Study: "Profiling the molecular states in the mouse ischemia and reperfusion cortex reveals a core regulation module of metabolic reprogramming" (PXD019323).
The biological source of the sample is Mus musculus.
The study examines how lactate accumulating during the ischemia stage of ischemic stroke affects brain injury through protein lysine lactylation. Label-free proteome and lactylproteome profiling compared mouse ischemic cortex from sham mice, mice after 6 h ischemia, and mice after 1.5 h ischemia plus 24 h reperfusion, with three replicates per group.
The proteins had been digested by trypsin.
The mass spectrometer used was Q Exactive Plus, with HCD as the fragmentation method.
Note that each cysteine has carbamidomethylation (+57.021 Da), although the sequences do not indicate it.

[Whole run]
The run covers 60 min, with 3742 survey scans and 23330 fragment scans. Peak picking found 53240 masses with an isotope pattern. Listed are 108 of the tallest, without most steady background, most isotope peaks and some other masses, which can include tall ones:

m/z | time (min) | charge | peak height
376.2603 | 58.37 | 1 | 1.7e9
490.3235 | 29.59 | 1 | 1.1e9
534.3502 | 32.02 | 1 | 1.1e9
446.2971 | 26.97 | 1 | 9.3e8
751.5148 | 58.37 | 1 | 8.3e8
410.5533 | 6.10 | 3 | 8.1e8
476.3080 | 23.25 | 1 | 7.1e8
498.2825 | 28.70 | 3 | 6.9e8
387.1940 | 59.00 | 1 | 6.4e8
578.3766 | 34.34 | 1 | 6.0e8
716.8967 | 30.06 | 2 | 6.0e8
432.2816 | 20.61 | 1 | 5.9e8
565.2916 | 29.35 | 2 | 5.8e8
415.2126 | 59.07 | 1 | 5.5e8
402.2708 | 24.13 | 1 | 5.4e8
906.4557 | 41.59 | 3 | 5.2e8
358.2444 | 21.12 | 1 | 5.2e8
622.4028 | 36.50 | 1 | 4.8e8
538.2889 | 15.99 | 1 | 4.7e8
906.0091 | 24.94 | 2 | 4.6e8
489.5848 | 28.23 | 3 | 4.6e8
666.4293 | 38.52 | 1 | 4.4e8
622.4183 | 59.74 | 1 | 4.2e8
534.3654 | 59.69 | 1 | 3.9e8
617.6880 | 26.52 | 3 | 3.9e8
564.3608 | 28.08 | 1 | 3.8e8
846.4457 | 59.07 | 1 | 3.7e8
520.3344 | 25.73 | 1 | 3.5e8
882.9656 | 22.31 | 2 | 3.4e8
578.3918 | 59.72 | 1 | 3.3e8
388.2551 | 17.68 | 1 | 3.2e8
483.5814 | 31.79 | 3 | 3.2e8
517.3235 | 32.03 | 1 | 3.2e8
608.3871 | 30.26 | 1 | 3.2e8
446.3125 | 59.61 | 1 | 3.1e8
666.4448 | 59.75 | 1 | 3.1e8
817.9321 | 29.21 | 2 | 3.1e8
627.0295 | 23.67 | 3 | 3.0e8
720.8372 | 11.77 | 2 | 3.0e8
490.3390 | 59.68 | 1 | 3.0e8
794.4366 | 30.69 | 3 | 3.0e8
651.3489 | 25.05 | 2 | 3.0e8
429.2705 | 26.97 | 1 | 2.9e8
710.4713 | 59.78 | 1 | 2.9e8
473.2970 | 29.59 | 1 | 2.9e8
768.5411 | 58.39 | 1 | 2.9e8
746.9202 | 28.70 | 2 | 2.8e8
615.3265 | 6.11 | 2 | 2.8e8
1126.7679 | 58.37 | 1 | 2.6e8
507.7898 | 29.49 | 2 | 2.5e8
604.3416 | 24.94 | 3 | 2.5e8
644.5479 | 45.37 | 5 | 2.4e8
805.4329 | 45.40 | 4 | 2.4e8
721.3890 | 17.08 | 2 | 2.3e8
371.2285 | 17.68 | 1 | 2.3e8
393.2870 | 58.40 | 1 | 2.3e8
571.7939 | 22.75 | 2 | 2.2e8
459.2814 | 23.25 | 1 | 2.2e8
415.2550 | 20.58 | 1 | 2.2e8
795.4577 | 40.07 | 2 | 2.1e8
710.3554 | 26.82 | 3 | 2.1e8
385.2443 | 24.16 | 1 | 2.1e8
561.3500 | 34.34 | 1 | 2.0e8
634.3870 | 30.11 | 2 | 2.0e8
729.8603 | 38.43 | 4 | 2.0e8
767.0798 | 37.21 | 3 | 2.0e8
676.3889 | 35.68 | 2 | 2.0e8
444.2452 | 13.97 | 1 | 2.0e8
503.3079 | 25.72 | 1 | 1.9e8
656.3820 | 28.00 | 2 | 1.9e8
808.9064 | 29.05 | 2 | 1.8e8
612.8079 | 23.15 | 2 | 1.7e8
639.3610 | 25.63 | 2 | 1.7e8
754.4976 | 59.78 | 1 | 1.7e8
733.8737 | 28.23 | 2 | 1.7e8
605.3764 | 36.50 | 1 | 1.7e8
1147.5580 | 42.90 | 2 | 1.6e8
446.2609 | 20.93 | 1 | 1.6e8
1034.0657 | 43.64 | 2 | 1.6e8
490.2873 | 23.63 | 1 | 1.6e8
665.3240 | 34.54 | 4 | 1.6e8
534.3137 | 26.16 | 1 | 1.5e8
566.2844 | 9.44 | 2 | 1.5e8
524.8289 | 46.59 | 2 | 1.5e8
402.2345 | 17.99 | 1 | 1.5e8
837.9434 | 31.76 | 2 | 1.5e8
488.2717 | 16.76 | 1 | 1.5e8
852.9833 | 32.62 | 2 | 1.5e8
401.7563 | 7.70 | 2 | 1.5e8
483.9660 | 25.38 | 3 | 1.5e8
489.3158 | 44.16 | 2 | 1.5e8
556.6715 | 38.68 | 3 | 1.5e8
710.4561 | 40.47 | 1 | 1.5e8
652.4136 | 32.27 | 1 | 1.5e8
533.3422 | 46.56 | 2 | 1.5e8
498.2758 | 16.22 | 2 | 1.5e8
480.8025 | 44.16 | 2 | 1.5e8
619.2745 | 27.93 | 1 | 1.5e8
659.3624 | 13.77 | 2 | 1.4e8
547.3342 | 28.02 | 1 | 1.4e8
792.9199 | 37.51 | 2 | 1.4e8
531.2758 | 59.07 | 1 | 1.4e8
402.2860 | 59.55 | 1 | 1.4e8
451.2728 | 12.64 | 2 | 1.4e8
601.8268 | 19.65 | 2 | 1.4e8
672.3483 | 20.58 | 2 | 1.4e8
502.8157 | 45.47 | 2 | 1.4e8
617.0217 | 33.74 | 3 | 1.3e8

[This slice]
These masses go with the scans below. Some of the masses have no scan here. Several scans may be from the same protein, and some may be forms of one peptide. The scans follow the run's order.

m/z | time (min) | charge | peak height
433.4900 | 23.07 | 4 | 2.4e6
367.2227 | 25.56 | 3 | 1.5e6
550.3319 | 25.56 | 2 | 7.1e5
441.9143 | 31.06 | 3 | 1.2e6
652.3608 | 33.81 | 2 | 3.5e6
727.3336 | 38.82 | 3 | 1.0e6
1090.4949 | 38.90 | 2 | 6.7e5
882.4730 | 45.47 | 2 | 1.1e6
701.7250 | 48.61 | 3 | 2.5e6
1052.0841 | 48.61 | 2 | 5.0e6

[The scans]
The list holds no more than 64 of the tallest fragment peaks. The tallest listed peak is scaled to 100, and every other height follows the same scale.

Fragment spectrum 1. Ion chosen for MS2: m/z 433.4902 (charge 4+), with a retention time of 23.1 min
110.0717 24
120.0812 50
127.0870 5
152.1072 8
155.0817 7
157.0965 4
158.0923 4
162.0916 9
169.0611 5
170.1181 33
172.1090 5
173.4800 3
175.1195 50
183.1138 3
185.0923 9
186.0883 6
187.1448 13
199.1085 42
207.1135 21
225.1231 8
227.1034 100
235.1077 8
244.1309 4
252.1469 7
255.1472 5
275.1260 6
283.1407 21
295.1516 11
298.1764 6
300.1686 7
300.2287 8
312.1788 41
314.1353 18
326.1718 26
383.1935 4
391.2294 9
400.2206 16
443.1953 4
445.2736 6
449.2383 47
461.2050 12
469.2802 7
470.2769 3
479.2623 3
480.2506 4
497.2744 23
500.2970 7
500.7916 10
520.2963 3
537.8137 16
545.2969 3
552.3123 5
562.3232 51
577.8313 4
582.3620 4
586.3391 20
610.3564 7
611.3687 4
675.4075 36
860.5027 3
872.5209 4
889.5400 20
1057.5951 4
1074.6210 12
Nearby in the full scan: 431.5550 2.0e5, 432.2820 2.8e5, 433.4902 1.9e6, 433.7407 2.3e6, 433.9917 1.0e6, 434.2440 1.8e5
Best candidate: FSPEVPGQK(+86.04)ILHHR
Probability correct: 90%
Protein: Microtubule-associated protein 1B (Map1b, P14873)
Ion assignments: 175.1195 -> y1, 312.1788 -> y2, 449.2383 -> y3, 225.1231 -> y3(2+), 562.3232 -> y4, 675.4075 -> y5, 889.5400 -> y6, 445.2736 -> y6(2+), 1074.6210 -> y8, 537.8137 -> y8(2+), 586.3391 -> y9(2+), 391.2294 -> y9(3+), 235.1077 -> b2, 461.2050 -> b4, 158.0923 -> y1-17, 295.1516 -> y2-17, 545.2969 -> y4-17, 872.5209 -> y6-17, 500.7916 -> y7-17(2+), 1057.5951 -> y8-17, 577.8313 -> y9-17(2+), 443.1953 -> b4-18, 207.1135 -> a2, 127.0870 -> internal PG-28, 155.0817 -> internal PG, 157.0965 -> internal SP-28, 185.0923 -> internal SP, 186.0883 -> internal GQ, 199.1085 -> internal PE-28, 227.1034 -> internal PE, 275.1260 -> internal HH, 283.1407 -> internal PGQ, 314.1353 -> internal SPE, 326.1718 -> internal PEV, 383.1935 -> internal EVPG, 400.2206 -> internal GQK(+86.04), 480.2506 -> internal PEVPG, 497.2744 -> internal PGQK(+86.04), 610.3564 -> internal PGQK(+86.04)I, 110.0717 -> imm H, 120.0812 -> imm F

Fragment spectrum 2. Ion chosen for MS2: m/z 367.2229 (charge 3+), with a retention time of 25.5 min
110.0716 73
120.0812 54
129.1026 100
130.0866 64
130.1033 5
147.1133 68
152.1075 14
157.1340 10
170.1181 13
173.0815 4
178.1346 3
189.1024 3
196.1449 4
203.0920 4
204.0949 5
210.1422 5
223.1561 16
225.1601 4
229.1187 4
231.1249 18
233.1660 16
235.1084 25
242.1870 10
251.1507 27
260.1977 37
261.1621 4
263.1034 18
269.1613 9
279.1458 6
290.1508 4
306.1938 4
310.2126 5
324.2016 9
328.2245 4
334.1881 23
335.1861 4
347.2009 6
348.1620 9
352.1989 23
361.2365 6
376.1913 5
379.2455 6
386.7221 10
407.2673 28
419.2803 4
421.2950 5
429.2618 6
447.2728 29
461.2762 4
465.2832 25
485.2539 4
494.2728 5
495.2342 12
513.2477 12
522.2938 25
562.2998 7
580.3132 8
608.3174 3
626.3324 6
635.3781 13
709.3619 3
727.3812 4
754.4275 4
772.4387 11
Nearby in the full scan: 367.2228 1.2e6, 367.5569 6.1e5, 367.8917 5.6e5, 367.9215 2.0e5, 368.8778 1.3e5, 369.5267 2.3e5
Best candidate: LK(+86.04)HLDFLK
Probability correct: 85%
Protein: Microtubule-associated protein 1B (Map1b, P14873)
Ion assignments: 147.1133 -> y1, 260.1977 -> y2, 407.2673 -> y3, 522.2938 -> y4, 635.3781 -> y5, 772.4387 -> y6, 386.7221 -> y6(2+), 328.2245 -> b2, 465.2832 -> b3, 347.2009 -> b5(2+), 129.1026 -> y1-18, 130.0866 -> y1-17, 242.1870 -> y2-18, 754.4275 -> y6-18, 310.2126 -> b2-18, 447.2728 -> b3-18, 223.1561 -> internal HL-28, 229.1187 -> internal LD, 233.1660 -> internal FL-28, 235.1084 -> internal DF-28, 251.1507 -> internal HL, 261.1621 -> internal FL, 263.1034 -> internal DF, 324.2016 -> internal K(+86.04)H-28, 352.1989 -> internal K(+86.04)H, 513.2477 -> internal HLDF, 580.3132 -> internal K(+86.04)HLD, 110.0716 -> imm H, 120.0812 -> imm F

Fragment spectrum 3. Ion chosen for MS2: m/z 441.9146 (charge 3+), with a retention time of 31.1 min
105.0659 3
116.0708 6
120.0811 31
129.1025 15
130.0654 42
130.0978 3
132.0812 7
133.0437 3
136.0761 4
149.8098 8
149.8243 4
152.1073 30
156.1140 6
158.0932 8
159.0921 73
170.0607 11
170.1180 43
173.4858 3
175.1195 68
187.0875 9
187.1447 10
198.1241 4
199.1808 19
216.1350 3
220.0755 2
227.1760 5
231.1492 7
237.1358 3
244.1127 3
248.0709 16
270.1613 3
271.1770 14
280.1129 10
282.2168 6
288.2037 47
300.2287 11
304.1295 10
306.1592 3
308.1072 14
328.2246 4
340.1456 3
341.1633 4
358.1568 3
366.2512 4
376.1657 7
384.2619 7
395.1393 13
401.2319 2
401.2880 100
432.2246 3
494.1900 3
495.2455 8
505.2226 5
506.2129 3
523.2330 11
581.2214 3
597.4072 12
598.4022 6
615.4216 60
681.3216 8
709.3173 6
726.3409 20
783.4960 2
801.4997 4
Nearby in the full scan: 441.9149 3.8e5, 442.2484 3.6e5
Best candidate: KSCFWK(+86.04)LIR
Probability correct: 90%
Protein: Microtubule-associated protein 1B (Map1b, P14873)
Ion assignments: 175.1195 -> y1, 288.2037 -> y2, 401.2880 -> y3, 615.4216 -> y4, 801.4997 -> y5, 216.1350 -> b2, 376.1657 -> b3, 523.2330 -> b4, 709.3173 -> b5, 158.0932 -> y1-17, 271.1770 -> y2-17, 384.2619 -> y3-17, 597.4072 -> y4-18, 198.1241 -> b2-18, 358.1568 -> b3-18, 505.2226 -> b4-18, 506.2129 -> b4-17, 681.3216 -> a5, 199.1808 -> internal LI-28, 220.0755 -> internal SC-28, 227.1760 -> internal LI, 248.0709 -> internal SC, 280.1129 -> internal CF-28, 300.2287 -> internal K(+86.04)L-28, 308.1072 -> internal CF, 328.2246 -> internal K(+86.04)L, 395.1393 -> internal SCF, 494.1900 -> internal CFW, 581.2214 -> internal SCFW, 120.0811 -> imm F, 133.0437 -> imm C(cam), 159.0921 -> imm W

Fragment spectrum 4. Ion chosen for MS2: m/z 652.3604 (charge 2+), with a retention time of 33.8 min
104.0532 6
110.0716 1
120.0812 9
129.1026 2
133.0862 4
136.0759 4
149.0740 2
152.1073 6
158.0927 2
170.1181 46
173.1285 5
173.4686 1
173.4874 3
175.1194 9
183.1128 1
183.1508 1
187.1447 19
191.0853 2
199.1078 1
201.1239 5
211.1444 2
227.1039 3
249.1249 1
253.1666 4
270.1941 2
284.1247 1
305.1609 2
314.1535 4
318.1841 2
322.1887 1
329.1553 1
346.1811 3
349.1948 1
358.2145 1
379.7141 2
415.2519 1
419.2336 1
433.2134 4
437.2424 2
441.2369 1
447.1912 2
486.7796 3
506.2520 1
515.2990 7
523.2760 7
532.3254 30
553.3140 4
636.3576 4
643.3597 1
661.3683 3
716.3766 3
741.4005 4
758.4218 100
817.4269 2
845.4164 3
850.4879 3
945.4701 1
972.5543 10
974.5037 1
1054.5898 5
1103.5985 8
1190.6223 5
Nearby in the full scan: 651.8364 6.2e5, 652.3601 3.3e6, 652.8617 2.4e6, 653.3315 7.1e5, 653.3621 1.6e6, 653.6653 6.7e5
Best candidate: LSMK(+86.04)PEPLFR
Probability correct: 90%
Protein: Microtubule-associated protein 1B (Map1b, P14873)
Ion assignments: 175.1194 -> y1, 322.1887 -> y2, 532.3254 -> y4, 661.3683 -> y5, 758.4218 -> y6, 379.7141 -> y6(2+), 972.5543 -> y7, 486.7796 -> y7(2+), 1103.5985 -> y8, 1190.6223 -> y9, 201.1239 -> b2, 158.0927 -> y1-17, 305.1609 -> y2-17, 515.2990 -> y4-17, 741.4005 -> y6-17, 183.1128 -> b2-18, 314.1535 -> b3-18, 173.1285 -> a2, 183.1508 -> internal PL-28, 199.1078 -> internal PE-28, 211.1444 -> internal PL, 227.1039 -> internal PE, 318.1841 -> internal MK(+86.04)-28, 346.1811 -> internal MK(+86.04), 358.2145 -> internal PLF, 433.2134 -> internal SMK(+86.04), 437.2424 -> internal PEPL, 441.2369 -> internal K(+86.04)PE, 104.0532 -> imm M, 120.0812 -> imm F

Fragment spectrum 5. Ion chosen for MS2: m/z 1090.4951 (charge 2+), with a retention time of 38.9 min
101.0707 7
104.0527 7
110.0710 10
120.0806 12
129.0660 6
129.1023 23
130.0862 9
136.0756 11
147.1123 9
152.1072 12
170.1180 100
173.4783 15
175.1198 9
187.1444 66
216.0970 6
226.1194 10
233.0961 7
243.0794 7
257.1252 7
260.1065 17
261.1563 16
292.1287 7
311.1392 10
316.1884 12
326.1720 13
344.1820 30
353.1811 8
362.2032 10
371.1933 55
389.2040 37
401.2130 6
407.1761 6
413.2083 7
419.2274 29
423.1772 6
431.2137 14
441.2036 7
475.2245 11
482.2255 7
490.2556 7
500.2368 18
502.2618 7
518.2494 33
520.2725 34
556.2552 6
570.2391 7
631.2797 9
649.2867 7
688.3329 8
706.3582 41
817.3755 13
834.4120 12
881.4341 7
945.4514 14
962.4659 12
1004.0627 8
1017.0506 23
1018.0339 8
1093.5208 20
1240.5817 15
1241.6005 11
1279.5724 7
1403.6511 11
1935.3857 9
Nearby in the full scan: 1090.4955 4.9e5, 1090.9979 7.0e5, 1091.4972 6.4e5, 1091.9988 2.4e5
Best candidate: SSK(+86.04)EMQYFMQQWTGTNK
Probability correct: 90%
Protein: Microtubule-associated protein 1B (Map1b, P14873)
Ion assignments: 147.1123 -> y1, 261.1563 -> y2, 362.2032 -> y3, 419.2274 -> y4, 520.2725 -> y5, 706.3582 -> y6, 834.4120 -> y7, 962.4659 -> y8, 1093.5208 -> y9, 1240.5817 -> y10, 1403.6511 -> y11, 389.2040 -> b3, 518.2494 -> b4, 649.2867 -> b5, 129.1023 -> y1-18, 130.0862 -> y1-17, 401.2130 -> y4-18, 502.2618 -> y5-18, 688.3329 -> y6-18, 817.3755 -> y7-17, 945.4514 -> y8-17, 371.1933 -> b3-18, 500.2368 -> b4-18, 631.2797 -> b5-18, 490.2556 -> a4, 216.0970 -> internal TN, 257.1252 -> internal QQ, 260.1065 -> internal MQ, 292.1287 -> internal QY, 311.1392 -> internal YF, 316.1884 -> internal K(+86.04)E-28, 326.1720 -> internal K(+86.04)E-18, 344.1820 -> internal K(+86.04)E, 407.1761 -> internal FMQ, 431.2137 -> internal SK(+86.04)E, 475.2245 -> internal K(+86.04)EM, 570.2391 -> internal MQYF, 101.0707 -> imm Q, 104.0527 -> imm M, 120.0806 -> imm F, 136.0756 -> imm Y

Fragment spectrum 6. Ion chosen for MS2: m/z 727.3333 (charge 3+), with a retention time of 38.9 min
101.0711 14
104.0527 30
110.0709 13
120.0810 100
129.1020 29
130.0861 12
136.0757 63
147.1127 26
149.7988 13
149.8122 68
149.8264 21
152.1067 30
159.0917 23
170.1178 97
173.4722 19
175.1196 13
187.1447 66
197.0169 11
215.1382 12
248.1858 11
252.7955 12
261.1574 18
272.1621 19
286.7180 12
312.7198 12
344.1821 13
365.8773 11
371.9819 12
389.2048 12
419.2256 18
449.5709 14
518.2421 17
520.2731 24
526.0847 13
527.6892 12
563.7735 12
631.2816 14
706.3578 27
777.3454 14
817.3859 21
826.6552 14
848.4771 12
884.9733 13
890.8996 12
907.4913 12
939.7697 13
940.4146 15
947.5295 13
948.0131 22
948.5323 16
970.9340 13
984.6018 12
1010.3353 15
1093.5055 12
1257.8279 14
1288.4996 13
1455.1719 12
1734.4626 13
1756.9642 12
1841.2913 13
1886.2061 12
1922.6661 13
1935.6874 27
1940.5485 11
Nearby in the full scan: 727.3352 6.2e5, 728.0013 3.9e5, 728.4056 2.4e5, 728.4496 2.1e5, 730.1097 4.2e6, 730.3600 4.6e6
The same neutral mass as scan 5, in a different charge state and at about the same time. Recurring here: scan 5's b3, b4, y1, y2, y4, y5, y6 and y9.
Best candidate: SSK(+86.04)EMQYFMQQWTGTNK
Probability correct: 90%
Protein: Microtubule-associated protein 1B (Map1b, P14873)
Ion assignments: 147.1127 -> y1, 261.1574 -> y2, 419.2256 -> y4, 520.2731 -> y5, 706.3578 -> y6, 1093.5055 -> y9, 389.2048 -> b3, 518.2421 -> b4, 777.3454 -> b6, 940.4146 -> b7, 129.1020 -> y1-18, 130.0861 -> y1-17, 817.3859 -> y7-17, 631.2816 -> b5-18, 101.0711 -> imm Q, 104.0527 -> imm M, 120.0810 -> imm F, 136.0757 -> imm Y, 159.0917 -> imm W

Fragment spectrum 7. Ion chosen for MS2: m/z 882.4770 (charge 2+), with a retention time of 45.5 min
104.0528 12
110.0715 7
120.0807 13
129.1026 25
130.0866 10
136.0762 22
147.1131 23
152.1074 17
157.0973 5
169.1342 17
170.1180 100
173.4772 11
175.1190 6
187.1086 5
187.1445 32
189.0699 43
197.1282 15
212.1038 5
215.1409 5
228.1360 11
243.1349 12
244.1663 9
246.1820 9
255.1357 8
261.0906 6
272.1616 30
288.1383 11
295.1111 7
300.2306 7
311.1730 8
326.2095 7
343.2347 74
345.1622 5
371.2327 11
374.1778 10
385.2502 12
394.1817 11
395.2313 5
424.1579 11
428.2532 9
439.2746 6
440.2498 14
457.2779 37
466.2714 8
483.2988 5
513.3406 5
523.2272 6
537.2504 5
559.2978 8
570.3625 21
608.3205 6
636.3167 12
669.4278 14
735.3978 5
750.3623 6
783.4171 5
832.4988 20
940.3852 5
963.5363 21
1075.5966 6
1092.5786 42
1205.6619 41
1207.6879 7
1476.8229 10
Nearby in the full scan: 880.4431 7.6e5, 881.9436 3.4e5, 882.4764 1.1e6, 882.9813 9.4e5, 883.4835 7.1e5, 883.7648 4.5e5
Best candidate: MGVGK(+86.04)LEMYVLNPVK
Probability correct: 90%
Protein: Microtubule-associated protein 1B (Map1b, P14873)
Ion assignments: 147.1131 -> y1, 246.1820 -> y2, 343.2347 -> y3, 457.2779 -> y4, 570.3625 -> y5, 669.4278 -> y6, 832.4988 -> y7, 963.5363 -> y8, 1092.5786 -> y9, 1205.6619 -> y10, 1476.8229 -> y12, 189.0699 -> b2, 288.1383 -> b3, 345.1622 -> b4, 559.2978 -> b5, 129.1026 -> y1-18, 130.0866 -> y1-17, 326.2095 -> y3-17, 440.2498 -> y4-17, 157.0973 -> internal GV, 169.1342 -> internal PV-28, 197.1282 -> internal PV, 212.1038 -> internal NP, 215.1409 -> internal LE-28, 228.1360 -> internal LN, 243.1349 -> internal LE, 244.1663 -> internal GK(+86.04)-28, 261.0906 -> internal EM, 272.1616 -> internal GK(+86.04), 295.1111 -> internal MY, 311.1730 -> internal NPV, 371.2327 -> internal VGK(+86.04), 374.1778 -> internal LEM, 394.1817 -> internal MYV, 424.1579 -> internal EMY, 428.2532 -> internal GVGK(+86.04), 523.2272 -> internal EMYV, 104.0528 -> imm M, 136.0762 -> imm Y

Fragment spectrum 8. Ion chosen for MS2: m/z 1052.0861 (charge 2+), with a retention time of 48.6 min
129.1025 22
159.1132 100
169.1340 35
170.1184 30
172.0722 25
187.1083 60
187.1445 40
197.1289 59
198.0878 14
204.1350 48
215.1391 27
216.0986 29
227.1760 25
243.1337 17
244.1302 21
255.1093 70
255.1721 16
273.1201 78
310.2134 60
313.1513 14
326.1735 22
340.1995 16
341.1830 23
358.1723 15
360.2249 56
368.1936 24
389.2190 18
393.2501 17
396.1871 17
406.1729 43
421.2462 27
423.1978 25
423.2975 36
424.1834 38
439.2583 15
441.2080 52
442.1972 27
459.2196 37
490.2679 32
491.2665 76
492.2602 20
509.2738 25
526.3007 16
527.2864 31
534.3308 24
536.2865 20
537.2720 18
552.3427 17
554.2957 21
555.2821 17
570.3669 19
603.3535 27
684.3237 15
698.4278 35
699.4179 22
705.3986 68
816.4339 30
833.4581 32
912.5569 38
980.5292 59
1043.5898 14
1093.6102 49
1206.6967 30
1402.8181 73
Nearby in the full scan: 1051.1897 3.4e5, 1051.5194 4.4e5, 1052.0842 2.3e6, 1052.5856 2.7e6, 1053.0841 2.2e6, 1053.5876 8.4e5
Best candidate: SVGNTIEPVILFQK(+86.04)MGVGK
Probability correct: 90%
Protein: Microtubule-associated protein 1B (Map1b, P14873)
Ion assignments: 204.1350 -> y2, 360.2249 -> y4, 491.2665 -> y5, 705.3986 -> y6, 833.4581 -> y7, 980.5292 -> y8, 1093.6102 -> y9, 1206.6967 -> y10, 1402.8181 -> y12, 187.1083 -> b2, 244.1302 -> b3, 358.1723 -> b4, 459.2196 -> b5, 129.1025 -> y1-18, 816.4339 -> y7-17, 441.2080 -> b5-18, 442.1972 -> b5-17, 554.2957 -> b6-18, 555.2821 -> b6-17, 684.3237 -> b7-17, 159.1132 -> a2, 169.1340 -> internal PV-28, 172.0722 -> internal GN, 187.1445 -> internal TI-28, 197.1289 -> internal PV, 198.0878 -> internal NT-18, 215.1391 -> internal TI, 216.0986 -> internal NT, 227.1760 -> internal IL, 243.1337 -> internal IE, 255.1093 -> internal GNT-18, 273.1201 -> internal GNT, 310.2134 -> internal PVI, 326.1735 -> internal EPV, 389.2190 -> internal LFQ, 423.2975 -> internal PVIL, 439.2583 -> internal IEPV, 490.2679 -> internal FQK(+86.04), 570.3669 -> internal PVILF, 603.3535 -> internal LFQK(+86.04), 698.4278 -> internal PVILFQ

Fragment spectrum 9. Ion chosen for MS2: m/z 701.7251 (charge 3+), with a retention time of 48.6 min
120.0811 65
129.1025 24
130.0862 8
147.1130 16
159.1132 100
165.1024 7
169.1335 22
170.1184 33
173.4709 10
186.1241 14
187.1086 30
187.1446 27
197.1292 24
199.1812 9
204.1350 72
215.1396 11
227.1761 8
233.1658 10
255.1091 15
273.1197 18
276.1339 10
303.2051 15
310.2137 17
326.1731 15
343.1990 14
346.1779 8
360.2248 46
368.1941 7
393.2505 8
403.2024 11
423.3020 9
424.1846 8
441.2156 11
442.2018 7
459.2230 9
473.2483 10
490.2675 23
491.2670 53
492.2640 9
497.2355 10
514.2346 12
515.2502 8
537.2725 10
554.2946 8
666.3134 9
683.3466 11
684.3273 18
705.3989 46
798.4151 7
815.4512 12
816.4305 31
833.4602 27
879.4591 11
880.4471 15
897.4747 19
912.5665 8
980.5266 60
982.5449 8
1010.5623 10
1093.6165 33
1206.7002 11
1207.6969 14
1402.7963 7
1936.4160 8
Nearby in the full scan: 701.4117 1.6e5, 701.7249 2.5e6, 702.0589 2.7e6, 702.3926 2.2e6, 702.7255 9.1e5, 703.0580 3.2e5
The same neutral mass as scan 8, at another charge and at about the same time. The peaks in common include that scan's y2, y4, y5, y6, y7, y8, y9 and y10.
Best candidate: SVGNTIEPVILFQK(+86.04)MGVGK
Probability correct: 90%
Protein: Microtubule-associated protein 1B (Map1b, P14873)
Ion assignments: 147.1130 -> y1, 204.1350 -> y2, 303.2051 -> y3, 360.2248 -> y4, 491.2670 -> y5, 705.3989 -> y6, 833.4602 -> y7, 980.5266 -> y8, 1093.6165 -> y9, 1206.7002 -> y10, 187.1086 -> b2, 459.2230 -> b5, 798.4151 -> b8, 897.4747 -> b9, 1010.5623 -> b10, 129.1025 -> y1-18, 130.0862 -> y1-17, 186.1241 -> y2-18, 343.1990 -> y4-17, 816.4305 -> y7-17, 441.2156 -> b5-18, 442.2018 -> b5-17, 554.2946 -> b6-18, 683.3466 -> b7-18, 684.3273 -> b7-17, 879.4591 -> b9-18, 880.4471 -> b9-17, 159.1132 -> a2, 169.1335 -> internal PV-28, 187.1446 -> internal TI-28, 197.1292 -> internal PV, 199.1812 -> internal IL-28, 215.1396 -> internal TI, 227.1761 -> internal IL, 255.1091 -> internal GNT-18, 273.1197 -> internal GNT, 276.1339 -> internal FQ, 310.2137 -> internal PVI, 326.1731 -> internal EPV, 403.2024 -> internal K(+86.04)MG, 423.3020 -> internal PVIL, 490.2675 -> internal FQK(+86.04), 120.0811 -> imm F, 1207.6969 -> y10 13C

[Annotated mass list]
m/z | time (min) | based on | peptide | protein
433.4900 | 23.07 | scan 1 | FSPEVPGQK(+86.04)ILHHR | Map1b
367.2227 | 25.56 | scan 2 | LK(+86.04)HLDFLK | Map1b
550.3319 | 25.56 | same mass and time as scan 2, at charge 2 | LK(+86.04)HLDFLK | Map1b
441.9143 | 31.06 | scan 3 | KSCFWK(+86.04)LIR | Map1b
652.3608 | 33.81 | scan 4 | LSMK(+86.04)PEPLFR | Map1b
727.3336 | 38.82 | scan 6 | SSK(+86.04)EMQYFMQQWTGTNK | Map1b
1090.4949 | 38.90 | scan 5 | SSK(+86.04)EMQYFMQQWTGTNK | Map1b
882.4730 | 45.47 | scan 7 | MGVGK(+86.04)LEMYVLNPVK | Map1b
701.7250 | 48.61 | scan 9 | SVGNTIEPVILFQK(+86.04)MGVGK | Map1b
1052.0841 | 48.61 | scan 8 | SVGNTIEPVILFQK(+86.04)MGVGK | Map1b

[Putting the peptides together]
- Scans 1, 2, 3, 4, 5, 6, 7, 8 and 9: 7 peptides of Microtubule-associated protein 1B (Map1b, P14873). These scans cover residues 90-103, 291-299, 391-446 and 505-512 of its 2464 residues.